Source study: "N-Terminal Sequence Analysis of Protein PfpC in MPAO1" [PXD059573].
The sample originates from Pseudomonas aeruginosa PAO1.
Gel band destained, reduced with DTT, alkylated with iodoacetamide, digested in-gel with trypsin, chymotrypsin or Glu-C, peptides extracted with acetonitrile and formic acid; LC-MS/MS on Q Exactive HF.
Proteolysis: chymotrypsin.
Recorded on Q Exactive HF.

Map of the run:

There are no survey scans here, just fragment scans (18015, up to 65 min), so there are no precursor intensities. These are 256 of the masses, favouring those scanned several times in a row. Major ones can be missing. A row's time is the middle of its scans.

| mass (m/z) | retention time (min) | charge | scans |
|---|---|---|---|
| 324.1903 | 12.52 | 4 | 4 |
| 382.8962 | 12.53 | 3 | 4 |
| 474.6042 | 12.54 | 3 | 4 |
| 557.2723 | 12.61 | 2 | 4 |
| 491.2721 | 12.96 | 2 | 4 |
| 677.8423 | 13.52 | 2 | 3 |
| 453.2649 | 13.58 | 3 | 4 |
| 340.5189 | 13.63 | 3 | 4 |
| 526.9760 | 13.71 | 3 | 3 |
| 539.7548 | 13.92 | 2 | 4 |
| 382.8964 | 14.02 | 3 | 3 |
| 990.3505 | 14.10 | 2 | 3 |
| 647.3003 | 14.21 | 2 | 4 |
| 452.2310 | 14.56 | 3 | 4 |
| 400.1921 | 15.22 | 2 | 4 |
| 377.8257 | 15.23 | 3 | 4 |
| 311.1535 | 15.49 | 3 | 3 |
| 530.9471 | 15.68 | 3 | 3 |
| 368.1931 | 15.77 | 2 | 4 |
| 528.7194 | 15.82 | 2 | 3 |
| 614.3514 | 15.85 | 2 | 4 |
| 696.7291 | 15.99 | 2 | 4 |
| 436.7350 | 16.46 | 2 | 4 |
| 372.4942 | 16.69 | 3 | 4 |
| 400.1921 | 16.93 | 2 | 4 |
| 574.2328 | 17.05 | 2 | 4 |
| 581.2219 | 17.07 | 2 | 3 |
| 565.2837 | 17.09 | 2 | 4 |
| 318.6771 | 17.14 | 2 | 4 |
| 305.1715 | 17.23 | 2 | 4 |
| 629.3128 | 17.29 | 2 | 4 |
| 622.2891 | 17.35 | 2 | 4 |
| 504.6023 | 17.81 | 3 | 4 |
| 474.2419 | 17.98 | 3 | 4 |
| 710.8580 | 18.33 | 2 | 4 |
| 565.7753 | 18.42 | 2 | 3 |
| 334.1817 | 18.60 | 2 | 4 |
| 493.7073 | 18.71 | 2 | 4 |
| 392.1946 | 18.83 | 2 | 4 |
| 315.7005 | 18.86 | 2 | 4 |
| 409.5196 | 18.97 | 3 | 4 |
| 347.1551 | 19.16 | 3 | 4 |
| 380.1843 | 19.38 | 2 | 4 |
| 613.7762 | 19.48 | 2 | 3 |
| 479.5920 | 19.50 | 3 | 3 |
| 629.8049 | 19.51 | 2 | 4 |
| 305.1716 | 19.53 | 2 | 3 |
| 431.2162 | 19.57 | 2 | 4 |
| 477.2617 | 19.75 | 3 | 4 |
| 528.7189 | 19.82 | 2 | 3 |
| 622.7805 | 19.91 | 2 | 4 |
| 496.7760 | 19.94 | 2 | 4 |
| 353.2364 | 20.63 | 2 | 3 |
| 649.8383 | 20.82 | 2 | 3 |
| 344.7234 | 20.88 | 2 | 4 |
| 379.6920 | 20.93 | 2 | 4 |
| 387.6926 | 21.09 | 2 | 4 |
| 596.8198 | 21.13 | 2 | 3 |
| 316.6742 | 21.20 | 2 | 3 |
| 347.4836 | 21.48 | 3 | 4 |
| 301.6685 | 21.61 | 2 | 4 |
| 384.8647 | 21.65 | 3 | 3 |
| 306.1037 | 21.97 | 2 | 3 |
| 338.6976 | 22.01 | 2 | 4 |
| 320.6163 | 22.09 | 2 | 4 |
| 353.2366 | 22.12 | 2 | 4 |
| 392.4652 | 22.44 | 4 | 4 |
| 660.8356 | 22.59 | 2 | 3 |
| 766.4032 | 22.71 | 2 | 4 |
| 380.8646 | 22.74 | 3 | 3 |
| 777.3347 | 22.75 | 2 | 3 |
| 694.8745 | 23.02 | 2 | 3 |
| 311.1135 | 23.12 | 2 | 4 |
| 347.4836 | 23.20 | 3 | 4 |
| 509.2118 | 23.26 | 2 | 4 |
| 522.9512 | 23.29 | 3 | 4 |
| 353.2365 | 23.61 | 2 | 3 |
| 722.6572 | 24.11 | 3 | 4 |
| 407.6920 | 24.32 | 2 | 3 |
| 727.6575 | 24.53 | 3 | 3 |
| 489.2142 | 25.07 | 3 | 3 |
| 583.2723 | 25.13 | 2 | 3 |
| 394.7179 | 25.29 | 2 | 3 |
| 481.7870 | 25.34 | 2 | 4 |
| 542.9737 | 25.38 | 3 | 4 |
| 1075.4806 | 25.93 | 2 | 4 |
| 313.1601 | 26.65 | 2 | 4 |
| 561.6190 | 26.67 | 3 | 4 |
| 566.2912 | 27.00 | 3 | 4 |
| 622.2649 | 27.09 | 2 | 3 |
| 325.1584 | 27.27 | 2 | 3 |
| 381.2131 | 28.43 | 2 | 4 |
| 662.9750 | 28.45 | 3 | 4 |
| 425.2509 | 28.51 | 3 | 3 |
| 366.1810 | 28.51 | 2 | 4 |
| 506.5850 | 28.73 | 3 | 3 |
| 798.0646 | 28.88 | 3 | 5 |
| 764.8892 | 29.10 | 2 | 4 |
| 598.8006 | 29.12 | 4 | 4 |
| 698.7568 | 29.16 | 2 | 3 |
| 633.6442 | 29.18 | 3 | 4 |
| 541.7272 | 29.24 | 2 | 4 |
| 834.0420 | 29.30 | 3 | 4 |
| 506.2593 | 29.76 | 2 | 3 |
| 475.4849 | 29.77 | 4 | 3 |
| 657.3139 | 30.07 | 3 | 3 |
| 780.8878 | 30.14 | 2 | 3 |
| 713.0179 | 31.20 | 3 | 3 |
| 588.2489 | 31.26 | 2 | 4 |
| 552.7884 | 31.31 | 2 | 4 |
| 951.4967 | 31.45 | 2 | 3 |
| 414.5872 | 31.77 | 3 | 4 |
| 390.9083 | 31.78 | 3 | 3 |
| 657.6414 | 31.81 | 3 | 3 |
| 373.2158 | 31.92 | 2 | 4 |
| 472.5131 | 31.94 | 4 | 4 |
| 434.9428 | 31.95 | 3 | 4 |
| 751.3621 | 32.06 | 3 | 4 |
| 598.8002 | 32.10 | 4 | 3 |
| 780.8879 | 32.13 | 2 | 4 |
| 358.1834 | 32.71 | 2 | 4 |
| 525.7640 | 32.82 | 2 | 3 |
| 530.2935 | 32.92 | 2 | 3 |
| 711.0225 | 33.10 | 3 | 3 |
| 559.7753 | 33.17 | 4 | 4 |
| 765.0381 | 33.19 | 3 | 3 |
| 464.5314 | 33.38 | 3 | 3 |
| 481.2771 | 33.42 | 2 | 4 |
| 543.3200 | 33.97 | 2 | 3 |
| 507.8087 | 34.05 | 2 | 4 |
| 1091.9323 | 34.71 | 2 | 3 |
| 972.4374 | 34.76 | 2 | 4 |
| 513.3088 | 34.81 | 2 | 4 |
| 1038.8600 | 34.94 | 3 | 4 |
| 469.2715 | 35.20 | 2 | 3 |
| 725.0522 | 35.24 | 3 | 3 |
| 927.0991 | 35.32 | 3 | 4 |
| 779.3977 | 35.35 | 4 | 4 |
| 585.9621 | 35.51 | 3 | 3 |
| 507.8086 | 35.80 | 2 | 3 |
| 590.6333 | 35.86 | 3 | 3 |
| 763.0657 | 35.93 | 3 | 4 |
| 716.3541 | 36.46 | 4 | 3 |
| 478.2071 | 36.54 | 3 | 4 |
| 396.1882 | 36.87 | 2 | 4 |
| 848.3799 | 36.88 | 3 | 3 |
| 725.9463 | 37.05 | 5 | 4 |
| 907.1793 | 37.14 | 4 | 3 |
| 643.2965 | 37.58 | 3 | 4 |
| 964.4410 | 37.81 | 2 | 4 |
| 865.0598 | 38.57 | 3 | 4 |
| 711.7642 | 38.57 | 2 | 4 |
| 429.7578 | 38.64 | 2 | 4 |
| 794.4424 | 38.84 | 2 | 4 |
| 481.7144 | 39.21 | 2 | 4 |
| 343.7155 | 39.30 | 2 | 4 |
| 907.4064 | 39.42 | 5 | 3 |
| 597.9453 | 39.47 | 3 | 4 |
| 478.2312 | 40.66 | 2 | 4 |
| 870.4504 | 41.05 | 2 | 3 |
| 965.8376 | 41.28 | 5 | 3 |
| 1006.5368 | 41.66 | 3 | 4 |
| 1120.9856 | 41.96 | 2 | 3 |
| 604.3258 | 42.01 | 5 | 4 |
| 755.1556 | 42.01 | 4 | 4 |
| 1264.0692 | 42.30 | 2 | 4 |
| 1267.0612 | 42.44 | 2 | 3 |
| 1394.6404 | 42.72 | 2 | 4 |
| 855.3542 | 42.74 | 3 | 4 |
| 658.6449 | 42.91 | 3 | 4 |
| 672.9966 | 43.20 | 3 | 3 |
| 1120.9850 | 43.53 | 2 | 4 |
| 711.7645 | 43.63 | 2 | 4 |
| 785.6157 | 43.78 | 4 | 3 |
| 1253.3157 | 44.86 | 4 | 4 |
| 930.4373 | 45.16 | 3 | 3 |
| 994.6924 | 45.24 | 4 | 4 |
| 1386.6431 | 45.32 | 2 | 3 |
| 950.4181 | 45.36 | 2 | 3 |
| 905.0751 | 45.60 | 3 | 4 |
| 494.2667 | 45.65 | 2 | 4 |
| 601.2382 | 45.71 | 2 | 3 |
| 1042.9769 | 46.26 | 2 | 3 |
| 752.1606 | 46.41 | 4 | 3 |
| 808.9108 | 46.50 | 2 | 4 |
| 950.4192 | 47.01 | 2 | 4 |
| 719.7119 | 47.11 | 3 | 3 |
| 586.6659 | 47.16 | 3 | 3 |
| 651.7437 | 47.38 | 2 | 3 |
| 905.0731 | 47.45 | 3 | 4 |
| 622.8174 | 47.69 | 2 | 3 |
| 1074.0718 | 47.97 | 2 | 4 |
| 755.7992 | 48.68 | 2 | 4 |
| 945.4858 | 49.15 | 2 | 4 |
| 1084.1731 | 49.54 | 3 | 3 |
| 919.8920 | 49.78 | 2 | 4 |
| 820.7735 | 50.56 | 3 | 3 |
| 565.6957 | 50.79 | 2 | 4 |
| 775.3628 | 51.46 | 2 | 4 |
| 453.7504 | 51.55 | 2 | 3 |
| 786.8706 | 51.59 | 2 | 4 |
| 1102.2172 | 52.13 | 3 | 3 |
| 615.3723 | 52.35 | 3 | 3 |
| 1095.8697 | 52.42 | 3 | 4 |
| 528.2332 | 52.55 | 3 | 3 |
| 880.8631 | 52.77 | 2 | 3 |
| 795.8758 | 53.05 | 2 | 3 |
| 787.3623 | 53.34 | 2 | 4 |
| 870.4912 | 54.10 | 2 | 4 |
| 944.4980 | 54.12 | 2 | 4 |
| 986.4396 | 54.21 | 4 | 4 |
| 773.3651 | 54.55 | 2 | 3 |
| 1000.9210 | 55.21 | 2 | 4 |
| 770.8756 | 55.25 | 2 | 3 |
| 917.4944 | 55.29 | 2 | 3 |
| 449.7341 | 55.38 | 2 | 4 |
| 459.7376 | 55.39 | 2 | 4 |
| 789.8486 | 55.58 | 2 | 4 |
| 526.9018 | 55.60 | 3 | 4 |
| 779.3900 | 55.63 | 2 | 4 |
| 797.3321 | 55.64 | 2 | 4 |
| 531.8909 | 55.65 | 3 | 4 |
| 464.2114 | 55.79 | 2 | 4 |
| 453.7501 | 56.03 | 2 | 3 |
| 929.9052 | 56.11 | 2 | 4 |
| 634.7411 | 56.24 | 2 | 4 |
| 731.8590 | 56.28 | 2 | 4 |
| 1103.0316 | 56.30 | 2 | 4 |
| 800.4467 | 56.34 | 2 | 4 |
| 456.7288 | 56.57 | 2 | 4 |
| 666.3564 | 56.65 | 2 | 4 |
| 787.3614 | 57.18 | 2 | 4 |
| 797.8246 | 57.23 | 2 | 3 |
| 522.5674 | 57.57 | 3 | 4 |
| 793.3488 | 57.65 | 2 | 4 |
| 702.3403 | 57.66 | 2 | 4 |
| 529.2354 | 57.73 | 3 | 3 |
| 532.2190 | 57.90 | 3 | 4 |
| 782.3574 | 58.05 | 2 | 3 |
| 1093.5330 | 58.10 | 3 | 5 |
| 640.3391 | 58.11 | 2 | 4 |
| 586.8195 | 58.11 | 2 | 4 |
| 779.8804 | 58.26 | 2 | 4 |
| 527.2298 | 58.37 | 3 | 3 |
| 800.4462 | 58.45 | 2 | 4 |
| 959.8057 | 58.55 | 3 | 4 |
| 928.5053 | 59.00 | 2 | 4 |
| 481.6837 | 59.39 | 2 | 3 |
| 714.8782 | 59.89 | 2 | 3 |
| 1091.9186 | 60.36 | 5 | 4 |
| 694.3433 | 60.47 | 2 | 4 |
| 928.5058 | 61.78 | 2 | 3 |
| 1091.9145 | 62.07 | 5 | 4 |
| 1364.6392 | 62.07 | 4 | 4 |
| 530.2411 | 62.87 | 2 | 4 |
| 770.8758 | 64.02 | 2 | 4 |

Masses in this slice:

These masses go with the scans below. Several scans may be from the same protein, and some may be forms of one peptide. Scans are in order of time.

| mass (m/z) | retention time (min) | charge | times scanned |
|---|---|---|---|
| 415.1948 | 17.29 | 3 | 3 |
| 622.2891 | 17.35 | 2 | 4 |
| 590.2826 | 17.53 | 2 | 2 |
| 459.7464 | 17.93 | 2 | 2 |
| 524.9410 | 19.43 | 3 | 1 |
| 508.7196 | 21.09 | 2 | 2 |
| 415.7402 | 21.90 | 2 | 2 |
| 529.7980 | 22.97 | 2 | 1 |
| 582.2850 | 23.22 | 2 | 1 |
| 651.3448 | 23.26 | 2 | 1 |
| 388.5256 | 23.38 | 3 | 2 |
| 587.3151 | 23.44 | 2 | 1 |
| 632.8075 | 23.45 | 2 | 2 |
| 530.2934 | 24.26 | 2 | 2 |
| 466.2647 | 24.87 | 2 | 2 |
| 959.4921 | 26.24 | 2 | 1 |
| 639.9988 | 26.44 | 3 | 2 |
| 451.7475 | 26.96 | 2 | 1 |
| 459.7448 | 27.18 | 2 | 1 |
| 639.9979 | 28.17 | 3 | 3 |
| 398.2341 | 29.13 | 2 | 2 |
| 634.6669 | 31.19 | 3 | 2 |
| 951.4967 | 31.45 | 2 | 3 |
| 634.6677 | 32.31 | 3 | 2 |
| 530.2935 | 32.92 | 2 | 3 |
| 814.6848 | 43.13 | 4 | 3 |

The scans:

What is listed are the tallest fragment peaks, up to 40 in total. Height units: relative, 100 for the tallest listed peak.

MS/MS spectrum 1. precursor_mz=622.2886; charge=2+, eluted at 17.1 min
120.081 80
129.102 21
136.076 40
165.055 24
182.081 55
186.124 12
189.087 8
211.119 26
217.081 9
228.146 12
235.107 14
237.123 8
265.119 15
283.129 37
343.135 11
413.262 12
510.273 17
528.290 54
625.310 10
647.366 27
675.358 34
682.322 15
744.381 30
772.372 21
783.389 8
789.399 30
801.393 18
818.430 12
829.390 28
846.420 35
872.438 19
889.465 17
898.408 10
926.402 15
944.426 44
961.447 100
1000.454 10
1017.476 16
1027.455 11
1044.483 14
Leading candidate: ARGKDFNGDTY
Chance of being right: 99%
From: Putative 2C-like protein phosphatase (PA4673.14, C6JW52)
Marked peaks:
* 182.081 = y1
* 283.129 = y2
* 228.146 = b2
* 413.262 = b4
* 528.290 = b5
* 675.358 = b6
* 789.399 = b7
* 846.420 = b8
* 961.447 = b9
* 265.119 = y2-H2O
* 211.119 = b2-NH3
* 510.273 = b5-H2O
* 772.372 = b7-NH3
* 829.390 = b8-NH3
* 944.426 = b9-NH3
* 1044.483 = b10-H2O
* 647.366 = a6
* 818.430 = a8
* 186.124 = internal-GK
* 189.087 = internal-DT-CO
* 217.081 = internal-DT
* 120.081 = immonium F
* 136.076 = immonium Y

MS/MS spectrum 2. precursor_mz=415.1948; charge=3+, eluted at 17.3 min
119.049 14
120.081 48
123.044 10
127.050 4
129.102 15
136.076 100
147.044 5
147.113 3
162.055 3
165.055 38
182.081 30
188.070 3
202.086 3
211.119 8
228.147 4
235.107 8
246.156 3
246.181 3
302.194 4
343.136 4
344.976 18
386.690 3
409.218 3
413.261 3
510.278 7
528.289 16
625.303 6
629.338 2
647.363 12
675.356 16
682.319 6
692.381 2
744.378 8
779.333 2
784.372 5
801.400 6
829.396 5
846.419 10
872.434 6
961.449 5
Same neutral mass as scan 1, in a different charge state and at about the same time. The peaks in common include scan 1's b2, b4, b5, b6, b8, b9 and y1.
Leading candidate: ARGKDFNGDTY
Chance of being right: 99%
From: Putative 2C-like protein phosphatase (PA4673.14, C6JW52)
Marked peaks:
* 182.081 = y1
* 228.147 = b2
* 413.261 = b4
* 528.289 = b5
* 675.356 = b6
* 846.419 = b8
* 961.449 = b9
* 211.119 = b2-NH3
* 510.278 = b5-H2O
* 386.690 = b7-NH3 2+
* 829.396 = b8-NH3
* 647.363 = a6
* 120.081 = immonium F
* 136.076 = immonium Y

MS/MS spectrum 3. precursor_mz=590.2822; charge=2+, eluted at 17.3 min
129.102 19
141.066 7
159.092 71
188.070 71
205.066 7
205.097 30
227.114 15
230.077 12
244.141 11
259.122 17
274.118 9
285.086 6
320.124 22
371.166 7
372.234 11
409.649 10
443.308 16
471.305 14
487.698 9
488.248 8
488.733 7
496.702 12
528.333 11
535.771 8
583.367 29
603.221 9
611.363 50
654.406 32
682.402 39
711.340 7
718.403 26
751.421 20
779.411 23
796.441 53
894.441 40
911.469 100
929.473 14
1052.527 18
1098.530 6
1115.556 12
Leading candidate: SRKVGM[+15.9949]ANDW
Chance of being right: 98%
From: Putative 2C-like protein phosphatase (PA4673.14, C6JW52)
Marked peaks:
* 205.097 = y1
* 320.124 = y2
* 244.141 = b2
* 372.234 = b3
* 471.305 = b4
* 227.114 = b2-NH3
* 611.363 = b6-CH4SO
* 682.402 = b7-CH4SO
* 796.441 = b8-CH4SO
* 911.469 = b9-CH4SO
* 443.308 = a4
* 159.092 = immonium W

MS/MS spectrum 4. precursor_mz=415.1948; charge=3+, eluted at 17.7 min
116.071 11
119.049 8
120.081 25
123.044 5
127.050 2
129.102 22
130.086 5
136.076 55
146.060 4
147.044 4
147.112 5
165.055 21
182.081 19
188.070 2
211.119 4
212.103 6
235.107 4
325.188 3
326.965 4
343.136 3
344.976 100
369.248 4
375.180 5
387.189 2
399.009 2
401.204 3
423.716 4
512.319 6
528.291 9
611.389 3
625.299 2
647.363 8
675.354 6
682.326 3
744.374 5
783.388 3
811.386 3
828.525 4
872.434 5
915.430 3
The same precursor as scan 2 and at about the same time. Shared peaks include scan 2's b5, b6 and y1.
Leading candidate: ARGKDFNGDTY
Chance of being right: 90%
From: Putative 2C-like protein phosphatase (PA4673.14, C6JW52)
Marked peaks:
* 182.081 = y1
* 528.291 = b5
* 675.354 = b6
* 423.716 = b8 2+
* 211.119 = b2-NH3
* 647.363 = a6
* 120.081 = immonium F
* 136.076 = immonium Y

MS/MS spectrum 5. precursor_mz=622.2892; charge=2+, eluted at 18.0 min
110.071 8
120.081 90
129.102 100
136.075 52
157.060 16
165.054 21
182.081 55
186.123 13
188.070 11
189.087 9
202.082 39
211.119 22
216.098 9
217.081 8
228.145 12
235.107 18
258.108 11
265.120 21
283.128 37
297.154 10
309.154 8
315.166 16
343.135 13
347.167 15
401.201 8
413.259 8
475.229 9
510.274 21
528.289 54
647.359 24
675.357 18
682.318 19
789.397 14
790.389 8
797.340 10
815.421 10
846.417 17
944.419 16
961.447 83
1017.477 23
Same precursor as scan 1. Shared peaks include that scan's b4, b5, b6, b7, b8, b9, y1 and y2.
Leading candidate: ARGKDFNGDTY
Chance of being right: 99%
From: Putative 2C-like protein phosphatase (PA4673.14, C6JW52)
Marked peaks:
* 182.081 = y1
* 283.128 = y2
* 228.145 = b2
* 413.259 = b4
* 528.289 = b5
* 675.357 = b6
* 789.397 = b7
* 846.417 = b8
* 961.447 = b9
* 265.120 = y2-H2O
* 211.119 = b2-NH3
* 510.274 = b5-H2O
* 944.419 = b9-NH3
* 647.359 = a6
* 186.123 = internal-GK
* 189.087 = internal-DT-CO
* 217.081 = internal-DT
* 120.081 = immonium F
* 136.075 = immonium Y

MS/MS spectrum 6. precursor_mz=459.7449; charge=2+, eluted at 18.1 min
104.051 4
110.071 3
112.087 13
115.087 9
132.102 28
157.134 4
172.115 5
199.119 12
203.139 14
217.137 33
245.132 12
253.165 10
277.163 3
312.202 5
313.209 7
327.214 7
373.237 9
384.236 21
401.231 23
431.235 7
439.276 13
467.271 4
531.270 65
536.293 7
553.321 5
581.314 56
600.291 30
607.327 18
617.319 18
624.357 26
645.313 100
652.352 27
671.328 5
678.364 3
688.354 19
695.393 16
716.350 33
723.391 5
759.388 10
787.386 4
Leading candidate: RVAGM[+15.9949]NAAL
Chance of being right: 99%
From: Putative 2C-like protein phosphatase (PA4673.14, C6JW52)
Marked peaks:
* 132.102 = y1
* 203.139 = y2
* 327.214 = b3
* 384.236 = b4
* 531.270 = b5
* 645.313 = b6
* 716.350 = b7
* 787.386 = b8
* 467.271 = b5-CH4SO
* 581.314 = b6-CH4SO
* 652.352 = b7-CH4SO
* 723.391 = b8-CH4SO
* 617.319 = a6
* 688.354 = a7
* 759.388 = a8
* 104.051 = immonium M
* 112.087 = immonium R-NH3

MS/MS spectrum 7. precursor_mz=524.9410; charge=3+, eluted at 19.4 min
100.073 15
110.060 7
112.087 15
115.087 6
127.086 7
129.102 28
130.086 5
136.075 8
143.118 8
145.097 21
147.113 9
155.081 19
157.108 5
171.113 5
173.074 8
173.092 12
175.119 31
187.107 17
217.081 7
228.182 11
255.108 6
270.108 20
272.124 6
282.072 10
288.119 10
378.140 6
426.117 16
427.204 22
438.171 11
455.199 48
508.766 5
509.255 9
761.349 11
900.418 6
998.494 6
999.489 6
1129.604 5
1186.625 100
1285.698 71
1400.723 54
Leading candidate: ATDVGIVRTQNQDR
Chance of being right: 99%
From: Putative 2C-like protein phosphatase (PA4673.14, C6JW52)
Marked peaks:
* 175.119 = y1
* 761.349 = y6
* 508.766 = y8 2+
* 1129.604 = y9
* 1186.625 = y10
* 1285.698 = y11
* 1400.723 = y12
* 173.092 = b2
* 288.119 = b3
* 157.108 = y1-H2O
* 999.489 = y8-NH3
* 155.081 = b2-H2O
* 270.108 = b3-H2O
* 145.097 = a2
* 143.118 = internal-GI-CO
* 171.113 = internal-GI
* 217.081 = internal-TD
* 272.124 = internal-DVG
* 112.087 = immonium R-NH3

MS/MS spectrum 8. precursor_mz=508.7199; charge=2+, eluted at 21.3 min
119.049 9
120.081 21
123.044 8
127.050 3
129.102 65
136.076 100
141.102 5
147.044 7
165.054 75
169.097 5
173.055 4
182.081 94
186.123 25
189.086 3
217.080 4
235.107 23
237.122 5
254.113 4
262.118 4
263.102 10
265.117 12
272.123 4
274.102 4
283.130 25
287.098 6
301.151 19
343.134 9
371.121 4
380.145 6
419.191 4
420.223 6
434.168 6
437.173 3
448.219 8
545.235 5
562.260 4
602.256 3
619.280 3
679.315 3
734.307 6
Compared with scan 2, this peptide measures about 227.14 Da lighter. Recurring here: scan 2's y1. Shifted by that mass: scan 2's b4 to 186.123 (b2 here), b5 to 301.151 (b3 here), b6 to 448.219 (b4 here), b8 to 619.280 (b6 here), b9 to 734.307 (b7 here).
Leading candidate: GKDFNGDTY
Chance of being right: 99%
From: Putative 2C-like protein phosphatase (PA4673.14, C6JW52)
Marked peaks:
* 182.081 = y1
* 283.130 = y2
* 186.123 = b2
* 301.151 = b3
* 448.219 = b4
* 562.260 = b5
* 619.280 = b6
* 734.307 = b7
* 265.117 = y2-H2O
* 380.145 = y3-H2O
* 437.173 = y4-H2O
* 169.097 = b2-NH3
* 545.235 = b5-NH3
* 602.256 = b6-NH3
* 420.223 = a4
* 173.055 = internal-GD
* 189.086 = internal-DT-CO
* 217.080 = internal-DT
* 235.107 = internal-DF-CO
* 262.118 = internal-FN
* 263.102 = internal-DF
* 274.102 = internal-GDT
* 287.098 = internal-NGD
* 434.168 = internal-DFNG
* 120.081 = immonium F
* 136.076 = immonium Y

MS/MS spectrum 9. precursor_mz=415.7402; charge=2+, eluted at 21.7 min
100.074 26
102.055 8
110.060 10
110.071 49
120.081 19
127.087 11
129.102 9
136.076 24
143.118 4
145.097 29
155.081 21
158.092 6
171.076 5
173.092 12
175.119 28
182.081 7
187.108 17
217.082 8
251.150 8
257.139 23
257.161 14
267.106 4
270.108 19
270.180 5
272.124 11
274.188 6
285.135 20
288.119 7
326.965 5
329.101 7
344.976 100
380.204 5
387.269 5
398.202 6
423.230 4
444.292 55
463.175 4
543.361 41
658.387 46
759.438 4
Against scan 7, this peptide measures about 742.34 Da lighter. Shared peaks include that scan's b2, b3 and y1. Shifted by that mass: scan 7's y9 to 387.269 (y3 here), y10 to 444.292 (y4 here), y11 to 543.361 (y5 here), y12 to 658.387 (y6 here).
Leading candidate: ATDVGIVR
Chance of being right: 99%
From: Putative 2C-like protein phosphatase (PA4673.14, C6JW52)
Marked peaks:
* 175.119 = y1
* 274.188 = y2
* 387.269 = y3
* 444.292 = y4
* 543.361 = y5
* 658.387 = y6
* 759.438 = y7
* 173.092 = b2
* 288.119 = b3
* 158.092 = y1-NH3
* 257.161 = y2-NH3
* 155.081 = b2-H2O
* 270.108 = b3-H2O
* 145.097 = a2
* 217.082 = internal-TD
* 270.180 = internal-VGI
* 272.124 = internal-DVG

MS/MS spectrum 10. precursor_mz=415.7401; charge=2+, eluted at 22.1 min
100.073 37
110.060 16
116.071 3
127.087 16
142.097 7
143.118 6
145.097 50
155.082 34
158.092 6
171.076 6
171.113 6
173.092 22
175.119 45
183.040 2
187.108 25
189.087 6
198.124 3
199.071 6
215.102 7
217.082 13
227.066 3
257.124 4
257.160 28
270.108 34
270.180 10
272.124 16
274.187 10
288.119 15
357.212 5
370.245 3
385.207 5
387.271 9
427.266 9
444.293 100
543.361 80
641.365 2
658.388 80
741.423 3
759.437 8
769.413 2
The same precursor as scan 9 and at about the same time. The peaks in common include scan 9's b3, y1, y2, y3, y4, y5, y6 and y7.
Leading candidate: ATDVGIVR
Chance of being right: 99%
From: Putative 2C-like protein phosphatase (PA4673.14, C6JW52)
Marked peaks:
* 175.119 = y1
* 274.187 = y2
* 387.271 = y3
* 444.293 = y4
* 543.361 = y5
* 658.388 = y6
* 759.437 = y7
* 173.092 = b2
* 288.119 = b3
* 158.092 = y1-NH3
* 257.160 = y2-NH3
* 370.245 = y3-NH3
* 427.266 = y4-NH3
* 641.365 = y6-NH3
* 741.423 = y7-H2O
* 155.082 = b2-H2O
* 270.108 = b3-H2O
* 145.097 = a2
* 143.118 = internal-GI-CO
* 171.113 = internal-GI
* 187.108 = internal-DV-CO
* 189.087 = internal-TD-CO
* 199.071 = internal-TD-H2O
* 215.102 = internal-DV
* 217.082 = internal-TD
* 270.180 = internal-VGI
* 272.124 = internal-DVG
* 385.207 = internal-DVGI

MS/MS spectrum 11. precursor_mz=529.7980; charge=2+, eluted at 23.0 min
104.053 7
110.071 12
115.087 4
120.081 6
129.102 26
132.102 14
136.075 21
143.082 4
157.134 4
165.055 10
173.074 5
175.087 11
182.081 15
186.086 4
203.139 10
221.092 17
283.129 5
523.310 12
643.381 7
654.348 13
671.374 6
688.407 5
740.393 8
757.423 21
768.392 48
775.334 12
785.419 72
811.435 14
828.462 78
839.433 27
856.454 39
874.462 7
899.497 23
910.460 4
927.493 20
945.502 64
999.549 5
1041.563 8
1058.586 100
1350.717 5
Compared with scan 6, this peptide measures about 140.11 Da heavier. The peaks in common include scan 6's y1 and y2. Moved by the same mass: that scan's b5 to 671.374 (b6 here), b6 to 785.419 (b7 here), b7 to 856.454 (b8 here), b8 to 927.493 (b9 here).
Leading candidate: RRVAGMNAAL
Chance of being right: 90%
From: Putative 2C-like protein phosphatase (PA4673.14, C6JW52)
Marked peaks:
* 132.102 = y1
* 203.139 = y2
* 671.374 = b6
* 785.419 = b7
* 856.454 = b8
* 927.493 = b9
* 523.310 = b5-NH3
* 654.348 = b6-NH3
* 768.392 = b7-NH3
* 839.433 = b8-NH3
* 910.460 = b9-NH3
* 643.381 = a6
* 757.423 = a7
* 828.462 = a8
* 899.497 = a9
* 1058.586 = p
* 104.053 = immonium M

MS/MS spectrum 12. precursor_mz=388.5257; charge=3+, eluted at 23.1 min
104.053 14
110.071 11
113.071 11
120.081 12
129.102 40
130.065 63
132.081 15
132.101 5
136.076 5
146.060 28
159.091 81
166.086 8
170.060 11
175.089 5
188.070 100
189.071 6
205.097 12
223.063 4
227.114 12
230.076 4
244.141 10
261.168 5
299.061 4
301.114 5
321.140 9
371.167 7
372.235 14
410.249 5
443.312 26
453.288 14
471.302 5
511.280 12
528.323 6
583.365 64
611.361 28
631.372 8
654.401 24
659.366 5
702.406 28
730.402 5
Compared with scan 3, this peptide measures about 15.99 Da lighter. Recurring here: that scan's b2, b3, b4 and y1.
Leading candidate: SRKVGMANDW
Chance of being right: 99%
From: Putative 2C-like protein phosphatase (PA4673.14, C6JW52)
Marked peaks:
* 205.097 = y1
* 244.141 = b2
* 372.235 = b3
* 471.302 = b4
* 528.323 = b5
* 659.366 = b6
* 730.402 = b7
* 227.114 = b2-NH3
* 453.288 = b4-H2O
* 631.372 = a6
* 702.406 = a7
* 301.114 = internal-AND
* 104.053 = immonium M
* 159.091 = immonium W

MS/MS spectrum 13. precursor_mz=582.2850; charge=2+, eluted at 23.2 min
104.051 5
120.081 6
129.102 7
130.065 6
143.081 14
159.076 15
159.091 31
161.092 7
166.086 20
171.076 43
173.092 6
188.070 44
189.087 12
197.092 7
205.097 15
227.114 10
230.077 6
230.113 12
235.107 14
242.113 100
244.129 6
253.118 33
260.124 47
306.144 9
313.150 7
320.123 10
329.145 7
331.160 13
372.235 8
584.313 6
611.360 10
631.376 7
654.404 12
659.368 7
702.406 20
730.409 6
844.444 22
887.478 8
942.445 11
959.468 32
Same neutral mass as scan 12, in a different charge state and at about the same time. Shared peaks include that scan's b3, b6, b7 and y1.
Leading candidate: SRKVGMANDW
Chance of being right: 99%
From: Putative 2C-like protein phosphatase (PA4673.14, C6JW52)
Marked peaks:
* 205.097 = y1
* 320.123 = y2
* 372.235 = b3
* 659.368 = b6
* 730.409 = b7
* 844.444 = b8
* 959.468 = b9
* 227.114 = b2-NH3
* 942.445 = b9-NH3
* 702.406 = a7
* 104.051 = immonium M
* 159.091 = immonium W

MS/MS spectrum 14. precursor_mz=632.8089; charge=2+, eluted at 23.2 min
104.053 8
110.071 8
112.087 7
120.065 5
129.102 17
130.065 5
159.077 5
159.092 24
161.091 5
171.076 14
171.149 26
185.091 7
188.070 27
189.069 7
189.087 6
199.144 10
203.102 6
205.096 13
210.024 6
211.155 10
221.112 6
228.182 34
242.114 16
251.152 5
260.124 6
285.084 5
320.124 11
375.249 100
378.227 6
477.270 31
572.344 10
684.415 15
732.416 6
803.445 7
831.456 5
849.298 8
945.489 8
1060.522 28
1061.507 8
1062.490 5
Relative to scan 13, the neutral mass is about 101.05 Da heavier. Shared peaks include scan 13's y1 and y2. Moved by the same mass: that scan's b7 to 831.456 (b8 here), b8 to 945.489 (b9 here), b9 to 1060.522 (b10 here).
Leading candidate: TSRKVGMANDW
Chance of being right: 99%
From: Putative 2C-like protein phosphatase (PA4673.14, C6JW52)
Marked peaks:
* 205.096 = y1
* 320.124 = y2
* 189.087 = b2
* 572.344 = b5
* 831.456 = b8
* 945.489 = b9
* 1060.522 = b10
* 171.076 = b2-H2O
* 161.091 = a2
* 104.053 = immonium M
* 112.087 = immonium R-NH3
* 159.092 = immonium W

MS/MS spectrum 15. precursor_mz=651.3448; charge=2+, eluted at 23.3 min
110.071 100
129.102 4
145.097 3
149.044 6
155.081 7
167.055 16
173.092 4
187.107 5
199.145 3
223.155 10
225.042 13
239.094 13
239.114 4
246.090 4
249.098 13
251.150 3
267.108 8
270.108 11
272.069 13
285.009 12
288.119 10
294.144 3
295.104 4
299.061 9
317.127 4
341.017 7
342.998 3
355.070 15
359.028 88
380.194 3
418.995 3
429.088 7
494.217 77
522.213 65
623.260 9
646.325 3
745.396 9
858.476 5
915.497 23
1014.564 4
Relative to scan 7, the neutral mass is about 271.13 Da lighter. Recurring here: that scan's b2 and b3. Moved by the same mass: scan 7's y9 to 858.476 (y7 here), y10 to 915.497 (y8 here), y11 to 1014.564 (y9 here).
Leading candidate: ATDVGIVRTQNQ
Chance of being right: 90%
From: Putative 2C-like protein phosphatase (PA4673.14, C6JW52)
Marked peaks:
* 646.325 = y5
* 745.396 = y6
* 858.476 = y7
* 915.497 = y8
* 1014.564 = y9
* 173.092 = b2
* 288.119 = b3
* 155.081 = b2-H2O
* 270.108 = b3-H2O
* 145.097 = a2

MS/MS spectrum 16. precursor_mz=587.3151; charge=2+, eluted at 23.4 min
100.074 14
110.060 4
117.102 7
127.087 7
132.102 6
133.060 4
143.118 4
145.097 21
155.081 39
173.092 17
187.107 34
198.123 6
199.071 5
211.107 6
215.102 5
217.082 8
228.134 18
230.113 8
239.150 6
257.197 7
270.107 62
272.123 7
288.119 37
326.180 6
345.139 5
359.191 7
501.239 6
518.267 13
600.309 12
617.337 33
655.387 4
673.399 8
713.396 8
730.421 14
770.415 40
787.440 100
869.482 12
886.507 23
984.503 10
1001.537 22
Compared with scan 15, this peptide measures about 128.06 Da lighter. Shared peaks include scan 15's b2 and b3. Moved by the same mass: that scan's y5 to 518.267 (y4 here), y6 to 617.337 (y5 here), y7 to 730.421 (y6 here), y8 to 787.440 (y7 here), y9 to 886.507 (y8 here).
Leading candidate: ATDVGIVRTQN
Chance of being right: 99%
From: Putative 2C-like protein phosphatase (PA4673.14, C6JW52)
Marked peaks:
* 133.060 = y1
* 518.267 = y4
* 617.337 = y5
* 730.421 = y6
* 787.440 = y7
* 886.507 = y8
* 1001.537 = y9
* 173.092 = b2
* 288.119 = b3
* 345.139 = y3-NH3
* 501.239 = y4-NH3
* 600.309 = y5-NH3
* 713.396 = y6-NH3
* 770.415 = y7-NH3
* 869.482 = y8-NH3
* 984.503 = y9-NH3
* 155.081 = b2-H2O
* 270.107 = b3-H2O
* 145.097 = a2
* 187.107 = internal-DV-CO
* 199.071 = internal-TD-H2O
* 215.102 = internal-DV
* 217.082 = internal-TD
* 230.113 = internal-TQ
* 272.123 = internal-DVG

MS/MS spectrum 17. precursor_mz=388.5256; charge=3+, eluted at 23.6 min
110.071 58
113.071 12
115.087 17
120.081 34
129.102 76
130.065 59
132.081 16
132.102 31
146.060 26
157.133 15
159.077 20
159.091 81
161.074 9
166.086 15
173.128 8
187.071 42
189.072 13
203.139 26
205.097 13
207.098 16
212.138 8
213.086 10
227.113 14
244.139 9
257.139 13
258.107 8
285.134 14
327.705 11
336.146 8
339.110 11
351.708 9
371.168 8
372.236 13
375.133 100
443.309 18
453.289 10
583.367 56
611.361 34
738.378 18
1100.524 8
Same precursor as scan 12 and at about the same time. The peaks in common include that scan's b2, b3 and y1.
Leading candidate: SRKVGMANDW
Chance of being right: 65%
From: Putative 2C-like protein phosphatase (PA4673.14, C6JW52), if the peptide is right
Marked peaks:
* 205.097 = y1
* 244.139 = b2
* 372.236 = b3
* 227.113 = b2-NH3
* 453.289 = b4-H2O
* 159.091 = immonium W

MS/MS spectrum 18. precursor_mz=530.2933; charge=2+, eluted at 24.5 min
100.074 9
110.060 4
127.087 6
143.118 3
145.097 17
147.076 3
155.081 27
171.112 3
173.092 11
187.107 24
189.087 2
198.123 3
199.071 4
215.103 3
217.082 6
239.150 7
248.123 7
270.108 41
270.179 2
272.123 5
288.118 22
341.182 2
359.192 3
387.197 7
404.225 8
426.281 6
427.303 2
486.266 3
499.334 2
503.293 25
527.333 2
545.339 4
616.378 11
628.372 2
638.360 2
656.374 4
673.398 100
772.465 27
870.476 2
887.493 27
Compared with scan 16, this peptide measures about 114.04 Da lighter. The peaks in common include scan 16's b2 and b3. Moved by the same mass: scan 16's y4 to 404.225 (y3 here), y5 to 503.293 (y4 here), y6 to 616.378 (y5 here), y7 to 673.398 (y6 here), y8 to 772.465 (y7 here).
Leading candidate: ATDVGIVRTQ
Chance of being right: 99%
From: Putative 2C-like protein phosphatase (PA4673.14, C6JW52)
Marked peaks:
* 147.076 = y1
* 248.123 = y2
* 404.225 = y3
* 503.293 = y4
* 616.378 = y5
* 673.398 = y6
* 772.465 = y7
* 887.493 = y8
* 173.092 = b2
* 288.118 = b3
* 387.197 = y3-NH3
* 486.266 = y4-NH3
* 155.081 = b2-H2O
* 270.108 = b3-H2O
* 145.097 = a2
* 143.118 = internal-GI-CO
* 171.112 = internal-GI
* 187.107 = internal-DV-CO
* 189.087 = internal-TD-CO
* 199.071 = internal-TD-H2O
* 215.103 = internal-DV
* 217.082 = internal-TD
* 270.179 = internal-VGI
* 272.123 = internal-DVG
* 426.281 = internal-GIVR

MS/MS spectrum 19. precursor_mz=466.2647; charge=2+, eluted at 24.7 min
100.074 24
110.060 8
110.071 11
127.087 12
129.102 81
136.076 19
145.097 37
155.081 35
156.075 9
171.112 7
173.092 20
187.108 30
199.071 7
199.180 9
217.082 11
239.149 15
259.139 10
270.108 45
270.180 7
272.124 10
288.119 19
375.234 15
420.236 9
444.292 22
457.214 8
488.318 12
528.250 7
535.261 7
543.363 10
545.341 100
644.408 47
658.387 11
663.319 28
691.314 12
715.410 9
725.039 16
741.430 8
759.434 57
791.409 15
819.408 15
Compared with scan 9, the neutral mass is about 101.05 Da heavier. Shared peaks include scan 9's b2 and b3. Moved by the same mass: that scan's y2 to 375.234 (y3 here), y3 to 488.318 (y4 here), y4 to 545.341 (y5 here), y5 to 644.408 (y6 here), y6 to 759.434 (y7 here).
Leading candidate: ATDVGIVRT
Chance of being right: 99%
From: Putative 2C-like protein phosphatase (PA4673.14, C6JW52)
Marked peaks:
* 375.234 = y3
* 488.318 = y4
* 545.341 = y5
* 644.408 = y6
* 759.434 = y7
* 173.092 = b2
* 288.119 = b3
* 259.139 = y2-NH3
* 741.430 = y7-H2O
* 155.081 = b2-H2O
* 270.108 = b3-H2O
* 145.097 = a2
* 171.112 = internal-GI
* 199.071 = internal-TD-H2O
* 217.082 = internal-TD
* 270.180 = internal-VGI
* 272.124 = internal-DVG

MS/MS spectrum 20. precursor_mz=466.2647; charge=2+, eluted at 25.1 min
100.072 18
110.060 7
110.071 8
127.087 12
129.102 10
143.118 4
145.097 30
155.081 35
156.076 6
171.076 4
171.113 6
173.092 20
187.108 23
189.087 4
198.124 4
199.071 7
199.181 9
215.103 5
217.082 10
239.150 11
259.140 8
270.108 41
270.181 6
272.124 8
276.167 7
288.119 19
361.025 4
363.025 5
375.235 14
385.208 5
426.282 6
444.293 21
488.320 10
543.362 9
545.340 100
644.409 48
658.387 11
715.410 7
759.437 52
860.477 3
The same precursor as scan 19 and at about the same time. Shared peaks include that scan's b2, b3, y3, y4, y5, y6 and y7.
Leading candidate: ATDVGIVRT
Chance of being right: 99%
From: Putative 2C-like protein phosphatase (PA4673.14, C6JW52)
Marked peaks:
* 276.167 = y2
* 375.235 = y3
* 488.320 = y4
* 545.340 = y5
* 644.409 = y6
* 759.437 = y7
* 860.477 = y8
* 173.092 = b2
* 288.119 = b3
* 259.140 = y2-NH3
* 155.081 = b2-H2O
* 270.108 = b3-H2O
* 145.097 = a2
* 143.118 = internal-GI-CO
* 171.113 = internal-GI
* 187.108 = internal-DV-CO
* 189.087 = internal-TD-CO
* 199.071 = internal-TD-H2O
* 215.103 = internal-DV
* 217.082 = internal-TD
* 270.181 = internal-VGI
* 272.124 = internal-DVG
* 385.208 = internal-DVGI
* 426.282 = internal-GIVR

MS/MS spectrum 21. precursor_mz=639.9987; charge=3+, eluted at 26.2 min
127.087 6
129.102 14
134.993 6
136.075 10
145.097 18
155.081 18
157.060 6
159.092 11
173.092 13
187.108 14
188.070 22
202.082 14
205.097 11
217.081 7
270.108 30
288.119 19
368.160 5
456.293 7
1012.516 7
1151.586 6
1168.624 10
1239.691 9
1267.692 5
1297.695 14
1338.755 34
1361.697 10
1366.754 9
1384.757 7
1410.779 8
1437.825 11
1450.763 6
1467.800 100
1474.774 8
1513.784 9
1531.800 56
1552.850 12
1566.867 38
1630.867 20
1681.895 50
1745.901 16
Against scan 7, this peptide measures about 345.17 Da heavier. The peaks in common include that scan's b2 and b3. Moved by the same mass: that scan's y9 to 1474.774 (y12 here), y10 to 1531.800 (y13 here), y11 to 1630.867 (y14 here), y12 to 1745.901 (y15 here).
Leading candidate: ATDVGIVRTQNQDRVVM[+15.9949]
Chance of being right: 75%
From: Putative 2C-like protein phosphatase (PA4673.14, C6JW52), if the peptide is right
Marked peaks:
* 1361.697 = y11
* 1474.774 = y12
* 1531.800 = y13
* 1630.867 = y14
* 1745.901 = y15
* 173.092 = b2
* 288.119 = b3
* 456.293 = y4-CH4SO
* 1297.695 = y11-CH4SO
* 1410.779 = y12-CH4SO
* 1467.800 = y13-CH4SO
* 1513.784 = y13-H2O
* 1566.867 = y14-CH4SO
* 1681.895 = y15-CH4SO
* 155.081 = b2-H2O
* 270.108 = b3-H2O
* 145.097 = a2

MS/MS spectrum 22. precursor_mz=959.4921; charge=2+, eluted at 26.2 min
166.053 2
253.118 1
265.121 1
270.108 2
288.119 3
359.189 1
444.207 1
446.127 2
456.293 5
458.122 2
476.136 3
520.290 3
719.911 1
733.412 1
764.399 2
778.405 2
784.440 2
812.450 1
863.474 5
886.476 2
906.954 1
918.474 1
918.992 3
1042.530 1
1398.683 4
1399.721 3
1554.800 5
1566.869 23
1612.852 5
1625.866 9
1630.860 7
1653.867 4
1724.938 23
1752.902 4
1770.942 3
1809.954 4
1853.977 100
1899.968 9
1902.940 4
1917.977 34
Relative to scan 7, the neutral mass is about 345.17 Da heavier. The peaks in common include that scan's b3. Shifted by that mass: that scan's y1 to 520.290 (y4 here), y11 to 1630.860 (y14 here).
Leading candidate: ATDVGIVRTQNQDRVVM[+15.9949]
Chance of being right: 90%
From: Putative 2C-like protein phosphatase (PA4673.14, C6JW52)
Marked peaks:
* 166.053 = y1
* 265.121 = y2
* 520.290 = y4
* 1630.860 = y14
* 288.119 = b3
* 444.207 = b5
* 812.450 = b8
* 1398.683 = b13
* 1554.800 = b14
* 1653.867 = b15
* 456.293 = y4-CH4SO
* 1042.530 = y9-CH4SO
* 1566.869 = y14-CH4SO
* 1612.852 = y14-H2O
* 270.108 = b3-H2O
* 1625.866 = a15
* 1917.977 = p

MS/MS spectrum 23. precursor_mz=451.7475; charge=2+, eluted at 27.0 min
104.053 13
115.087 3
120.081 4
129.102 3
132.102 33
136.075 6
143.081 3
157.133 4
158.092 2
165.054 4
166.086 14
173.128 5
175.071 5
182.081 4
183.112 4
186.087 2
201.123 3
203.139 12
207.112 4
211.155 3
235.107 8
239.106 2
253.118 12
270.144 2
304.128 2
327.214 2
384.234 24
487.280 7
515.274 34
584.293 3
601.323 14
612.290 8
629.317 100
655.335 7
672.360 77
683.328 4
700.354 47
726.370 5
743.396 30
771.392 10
Compared with scan 6, the neutral mass is about 15.99 Da lighter. Recurring here: that scan's b3, b4, y1 and y2. Shifted by that mass: scan 6's b5 to 515.274, b6 to 629.317, b7 to 700.354, b8 to 771.392.
Leading candidate: RVAGMNAAL
Chance of being right: 99%
From: Putative 2C-like protein phosphatase (PA4673.14, C6JW52)
Marked peaks:
* 132.102 = y1
* 203.139 = y2
* 327.214 = b3
* 384.234 = b4
* 515.274 = b5
* 629.317 = b6
* 700.354 = b7
* 771.392 = b8
* 612.290 = b6-NH3
* 683.328 = b7-NH3
* 487.280 = a5
* 601.323 = a6
* 672.360 = a7
* 743.396 = a8
* 115.087 = internal-AA-CO
* 143.081 = internal-AA
* 158.092 = internal-NA-CO
* 186.087 = internal-NA
* 104.053 = immonium M

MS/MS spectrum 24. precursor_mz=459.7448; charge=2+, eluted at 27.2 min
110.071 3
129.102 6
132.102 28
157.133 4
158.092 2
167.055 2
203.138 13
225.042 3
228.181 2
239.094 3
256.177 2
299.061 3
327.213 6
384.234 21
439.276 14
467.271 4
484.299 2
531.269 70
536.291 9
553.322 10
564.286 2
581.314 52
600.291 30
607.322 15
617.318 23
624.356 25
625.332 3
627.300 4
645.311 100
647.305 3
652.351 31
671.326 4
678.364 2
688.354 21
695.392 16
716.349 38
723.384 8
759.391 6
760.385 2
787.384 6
The same precursor as scan 6, but 9 min later. Shared peaks include scan 6's b3, b4, b5, b6, b7, b8, y1 and y2.
Leading candidate: RVAGM[+15.9949]NAAL
Chance of being right: 99%
From: Putative 2C-like protein phosphatase (PA4673.14, C6JW52)
Marked peaks:
* 132.102 = y1
* 203.138 = y2
* 256.177 = b2
* 327.213 = b3
* 384.234 = b4
* 531.269 = b5
* 645.311 = b6
* 716.349 = b7
* 787.384 = b8
* 467.271 = b5-CH4SO
* 581.314 = b6-CH4SO
* 627.300 = b6-H2O
* 652.351 = b7-CH4SO
* 723.384 = b8-CH4SO
* 228.181 = a2
* 617.318 = a6
* 688.354 = a7
* 759.391 = a8

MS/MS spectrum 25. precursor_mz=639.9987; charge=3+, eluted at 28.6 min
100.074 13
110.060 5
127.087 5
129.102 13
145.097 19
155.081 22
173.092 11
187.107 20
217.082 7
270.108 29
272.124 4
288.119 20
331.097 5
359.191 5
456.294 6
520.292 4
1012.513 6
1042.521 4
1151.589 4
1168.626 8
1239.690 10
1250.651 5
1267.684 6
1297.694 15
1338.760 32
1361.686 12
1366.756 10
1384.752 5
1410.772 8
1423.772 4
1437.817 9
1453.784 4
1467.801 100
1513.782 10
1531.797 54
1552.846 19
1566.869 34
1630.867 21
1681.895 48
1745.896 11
The same neutral mass as scan 22, at another charge, but 2 min later. Shared peaks include scan 22's b3, y4 and y14.
Leading candidate: ATDVGIVRTQNQDRVVM[+15.9949]
Chance of being right: 85%
From: Putative 2C-like protein phosphatase (PA4673.14, C6JW52)
Marked peaks:
* 520.292 = y4
* 1361.686 = y11
* 1531.797 = y13
* 1630.867 = y14
* 1745.896 = y15
* 173.092 = b2
* 288.119 = b3
* 456.294 = y4-CH4SO
* 1042.521 = y9-CH4SO
* 1297.694 = y11-CH4SO
* 1410.772 = y12-CH4SO
* 1467.801 = y13-CH4SO
* 1513.782 = y13-H2O
* 1566.869 = y14-CH4SO
* 1681.895 = y15-CH4SO
* 155.081 = b2-H2O
* 270.108 = b3-H2O
* 145.097 = a2
* 272.124 = internal-DVG

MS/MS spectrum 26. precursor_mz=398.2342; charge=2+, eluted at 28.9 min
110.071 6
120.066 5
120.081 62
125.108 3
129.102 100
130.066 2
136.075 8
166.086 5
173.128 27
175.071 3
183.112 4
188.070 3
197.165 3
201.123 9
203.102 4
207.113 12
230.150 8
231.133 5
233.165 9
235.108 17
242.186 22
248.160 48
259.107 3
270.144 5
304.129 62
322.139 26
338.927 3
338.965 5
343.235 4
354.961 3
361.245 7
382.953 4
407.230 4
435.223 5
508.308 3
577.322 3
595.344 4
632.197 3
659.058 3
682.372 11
Leading candidate: ISSFIKT
Chance of being right: 99%
From: Putative 2C-like protein phosphatase (PA4673.14, C6JW52)
Marked peaks:
* 120.066 = y1
* 248.160 = y2
* 361.245 = y3
* 508.308 = y4
* 595.344 = y5
* 682.372 = y6
* 201.123 = b2
* 435.223 = b4
* 230.150 = y2-H2O
* 231.133 = y2-NH3
* 343.235 = y3-H2O
* 183.112 = b2-H2O
* 270.144 = b3-H2O
* 173.128 = a2
* 407.230 = a4
* 304.129 = internal-SSF-H2O
* 322.139 = internal-SSF
* 120.081 = immonium F

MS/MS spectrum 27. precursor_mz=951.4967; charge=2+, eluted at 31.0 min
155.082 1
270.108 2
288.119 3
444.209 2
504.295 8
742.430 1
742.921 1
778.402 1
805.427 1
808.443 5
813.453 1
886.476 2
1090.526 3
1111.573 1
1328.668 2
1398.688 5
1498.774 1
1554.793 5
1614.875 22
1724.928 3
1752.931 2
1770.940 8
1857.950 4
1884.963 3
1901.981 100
Against scan 22, this peptide measures about 15.99 Da lighter. Recurring here: scan 22's b3, b5, b13 and b14. Moved by the same mass: that scan's y4 to 504.295, y14 to 1614.875.
Leading candidate: ATDVGIVRTQNQDRVVM
Chance of being right: 90%
From: Putative 2C-like protein phosphatase (PA4673.14, C6JW52)
Marked peaks:
* 504.295 = y4
* 1090.526 = y9
* 1614.875 = y14
* 288.119 = b3
* 444.209 = b5
* 1398.688 = b13
* 1554.793 = b14
* 1752.931 = b16
* 1328.668 = y11-NH3
* 1498.774 = y13-NH3
* 155.082 = b2-H2O
* 270.108 = b3-H2O
* 1724.928 = a16
* 1901.981 = p

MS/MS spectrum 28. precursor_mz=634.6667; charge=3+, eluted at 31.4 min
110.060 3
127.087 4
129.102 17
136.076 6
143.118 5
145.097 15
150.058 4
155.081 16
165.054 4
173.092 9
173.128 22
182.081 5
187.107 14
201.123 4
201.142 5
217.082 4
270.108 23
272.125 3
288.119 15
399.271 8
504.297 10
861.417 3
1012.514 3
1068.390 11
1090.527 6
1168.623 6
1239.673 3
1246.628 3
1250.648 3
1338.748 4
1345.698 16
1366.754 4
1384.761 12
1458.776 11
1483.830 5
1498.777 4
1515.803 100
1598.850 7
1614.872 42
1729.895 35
Same neutral mass as scan 27, in a different charge state and at about the same time. Shared peaks include that scan's b3, y4, y9 and y14.
Leading candidate: ATDVGIVRTQNQDRVVM
Chance of being right: 99%
From: Putative 2C-like protein phosphatase (PA4673.14, C6JW52)
Marked peaks:
* 150.058 = y1
* 504.297 = y4
* 861.417 = y7
* 1090.527 = y9
* 1246.628 = y10
* 1345.698 = y11
* 1458.776 = y12
* 1515.803 = y13
* 1614.872 = y14
* 1729.895 = y15
* 173.092 = b2
* 288.119 = b3
* 1498.777 = y13-NH3
* 155.081 = b2-H2O
* 270.108 = b3-H2O
* 145.097 = a2
* 217.082 = internal-TD
* 272.125 = internal-DVG

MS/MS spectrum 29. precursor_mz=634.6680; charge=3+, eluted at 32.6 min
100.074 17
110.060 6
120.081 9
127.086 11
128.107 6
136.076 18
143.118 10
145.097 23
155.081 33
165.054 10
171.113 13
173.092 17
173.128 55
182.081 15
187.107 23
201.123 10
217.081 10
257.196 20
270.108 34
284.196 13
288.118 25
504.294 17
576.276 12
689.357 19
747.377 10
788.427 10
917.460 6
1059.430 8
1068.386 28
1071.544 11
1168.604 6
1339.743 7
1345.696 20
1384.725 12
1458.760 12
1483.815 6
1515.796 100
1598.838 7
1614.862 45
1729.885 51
The same neutral mass as scan 27, in a different charge state, but 2 min later. Shared peaks include that scan's b3, y4 and y14.
Leading candidate: ATDVGIVRTQNQDRVVM
Chance of being right: 90%
From: Putative 2C-like protein phosphatase (PA4673.14, C6JW52)
Marked peaks:
* 504.294 = y4
* 747.377 = y6
* 1345.696 = y11
* 1458.760 = y12
* 1515.796 = y13
* 1614.862 = y14
* 1729.885 = y15
* 173.092 = b2
* 288.118 = b3
* 155.081 = b2-H2O
* 270.108 = b3-H2O
* 145.097 = a2
* 143.118 = internal-GI-CO
* 171.113 = internal-GI
* 217.081 = internal-TD

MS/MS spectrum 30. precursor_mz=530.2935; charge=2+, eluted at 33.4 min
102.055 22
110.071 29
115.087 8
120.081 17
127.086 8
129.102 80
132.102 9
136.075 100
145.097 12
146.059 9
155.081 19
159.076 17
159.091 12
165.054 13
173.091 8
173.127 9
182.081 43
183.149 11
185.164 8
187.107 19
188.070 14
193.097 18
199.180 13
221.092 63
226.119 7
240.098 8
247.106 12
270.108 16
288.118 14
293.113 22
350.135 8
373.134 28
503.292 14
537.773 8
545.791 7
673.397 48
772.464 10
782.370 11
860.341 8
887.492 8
The same precursor as scan 18, but 9 min later. The peaks in common include that scan's b2, b3, y4, y6, y7 and y8.
Leading candidate: ATDVGIVRTQ
Chance of being right: 90%
From: Putative 2C-like protein phosphatase (PA4673.14, C6JW52)
Marked peaks:
* 503.292 = y4
* 673.397 = y6
* 772.464 = y7
* 887.492 = y8
* 173.091 = b2
* 288.118 = b3
* 155.081 = b2-H2O
* 270.108 = b3-H2O
* 145.097 = a2

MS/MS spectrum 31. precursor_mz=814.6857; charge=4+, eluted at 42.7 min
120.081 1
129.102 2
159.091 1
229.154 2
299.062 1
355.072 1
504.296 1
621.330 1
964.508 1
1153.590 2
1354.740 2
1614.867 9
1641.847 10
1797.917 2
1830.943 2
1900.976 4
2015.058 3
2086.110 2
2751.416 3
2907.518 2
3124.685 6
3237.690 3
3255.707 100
Relative to scan 29, the neutral mass is about 1353.73 Da heavier. Shared peaks include that scan's y4 and y14. Shifted by that mass: scan 29's b3 to 1641.847 (b17 here).
Leading candidate: SGGIRRVAGMNAALATDVGIVRTQNQDRVVM
Chance of being right: 60%
From: Putative 2C-like protein phosphatase (PA4673.14, C6JW52), if the peptide is right
Marked peaks:
* 504.296 = y4
* 1614.867 = y14
* 1830.943 = y16
* 2015.058 = y18
* 2086.110 = y19
* 621.330 = b13 2+
* 1354.740 = b14
* 1641.847 = b17
* 1797.917 = b19
* 1153.590 = b12-NH3
* 3255.707 = p

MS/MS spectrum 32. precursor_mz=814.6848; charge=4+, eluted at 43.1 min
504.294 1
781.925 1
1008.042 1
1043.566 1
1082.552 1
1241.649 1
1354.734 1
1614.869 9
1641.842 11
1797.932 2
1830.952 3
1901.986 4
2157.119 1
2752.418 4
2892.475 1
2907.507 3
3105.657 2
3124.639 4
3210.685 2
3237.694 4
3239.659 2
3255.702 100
Compared with scan 29, this peptide measures about 1353.73 Da heavier. The peaks in common include that scan's y4 and y14. Shifted by that mass: scan 29's b3 to 1641.842 (b17 here).
Leading candidate: SGGIRRVAGMNAALATDVGIVRTQNQDRVVM
Chance of being right: 90%
From: Putative 2C-like protein phosphatase (PA4673.14, C6JW52)
Marked peaks:
* 504.294 = y4
* 1614.869 = y14
* 1830.952 = y16
* 1901.986 = y17
* 1008.042 = y18 2+
* 2157.119 = y20
* 1241.649 = b13
* 1354.734 = b14
* 1641.842 = b17
* 1797.932 = b19
* 2752.418 = b27
* 1082.552 = b11-NH3
* 3255.702 = p

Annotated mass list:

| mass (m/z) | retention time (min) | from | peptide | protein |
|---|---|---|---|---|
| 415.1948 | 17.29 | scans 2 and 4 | ARGKDFNGDTY | Putative 2C-like protein phosphatase (C6JW52) |
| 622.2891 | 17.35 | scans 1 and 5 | ARGKDFNGDTY | Putative 2C-like protein phosphatase (C6JW52) |
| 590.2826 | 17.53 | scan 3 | SRKVGM[+15.9949]ANDW | Putative 2C-like protein phosphatase (C6JW52) |
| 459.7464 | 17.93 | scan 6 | RVAGM[+15.9949]NAAL | Putative 2C-like protein phosphatase (C6JW52) |
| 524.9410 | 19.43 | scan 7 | ATDVGIVRTQNQDR | Putative 2C-like protein phosphatase (C6JW52) |
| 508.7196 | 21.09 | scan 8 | GKDFNGDTY | Putative 2C-like protein phosphatase (C6JW52) |
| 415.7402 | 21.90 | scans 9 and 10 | ATDVGIVR | Putative 2C-like protein phosphatase (C6JW52) |
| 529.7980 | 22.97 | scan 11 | RRVAGMNAAL | Putative 2C-like protein phosphatase (C6JW52) |
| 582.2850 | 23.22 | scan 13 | SRKVGMANDW | Putative 2C-like protein phosphatase (C6JW52) |
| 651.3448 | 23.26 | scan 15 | ATDVGIVRTQNQ | Putative 2C-like protein phosphatase (C6JW52) |
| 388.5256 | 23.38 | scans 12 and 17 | SRKVGMANDW | Putative 2C-like protein phosphatase (C6JW52) |
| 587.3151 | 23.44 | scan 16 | ATDVGIVRTQN | Putative 2C-like protein phosphatase (C6JW52) |
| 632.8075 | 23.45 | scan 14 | TSRKVGMANDW | Putative 2C-like protein phosphatase (C6JW52) |
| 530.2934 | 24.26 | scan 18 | ATDVGIVRTQ | Putative 2C-like protein phosphatase (C6JW52) |
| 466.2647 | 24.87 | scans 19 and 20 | ATDVGIVRT | Putative 2C-like protein phosphatase (C6JW52) |
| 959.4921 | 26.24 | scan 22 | ATDVGIVRTQNQDRVVM[+15.9949] | Putative 2C-like protein phosphatase (C6JW52) |
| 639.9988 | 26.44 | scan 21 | ATDVGIVRTQNQDRVVM[+15.9949] (uncertain) | Putative 2C-like protein phosphatase (C6JW52), if the peptide is right |
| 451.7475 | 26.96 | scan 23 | RVAGMNAAL | Putative 2C-like protein phosphatase (C6JW52) |
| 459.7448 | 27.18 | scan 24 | RVAGM[+15.9949]NAAL | Putative 2C-like protein phosphatase (C6JW52) |
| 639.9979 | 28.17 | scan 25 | ATDVGIVRTQNQDRVVM[+15.9949] | Putative 2C-like protein phosphatase (C6JW52) |
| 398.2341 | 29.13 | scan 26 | ISSFIKT | Putative 2C-like protein phosphatase (C6JW52) |
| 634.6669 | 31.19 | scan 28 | ATDVGIVRTQNQDRVVM | Putative 2C-like protein phosphatase (C6JW52) |
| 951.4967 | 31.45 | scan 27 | ATDVGIVRTQNQDRVVM | Putative 2C-like protein phosphatase (C6JW52) |
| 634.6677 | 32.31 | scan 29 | ATDVGIVRTQNQDRVVM | Putative 2C-like protein phosphatase (C6JW52) |
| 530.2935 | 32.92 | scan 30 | ATDVGIVRTQ | Putative 2C-like protein phosphatase (C6JW52) |
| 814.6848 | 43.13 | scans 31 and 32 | SGGIRRVAGMNAALATDVGIVRTQNQDRVVM | Putative 2C-like protein phosphatase (C6JW52) |

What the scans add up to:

- Scans 1, 2, 3, 4, 5, 6, 7, 8, 9, 10, 11, 12, 13, 14, 15, 16, 18, 19, 20, 22, 23, 24, 25, 26, 27, 28, 29, 30 and 32: 15 peptides of Putative 2C-like protein phosphatase (PA4673.14, C6JW52). These scans cover residues 24-65 and 92-108 of its 365 residues. Scans 17, 21 and 31 may belong here too.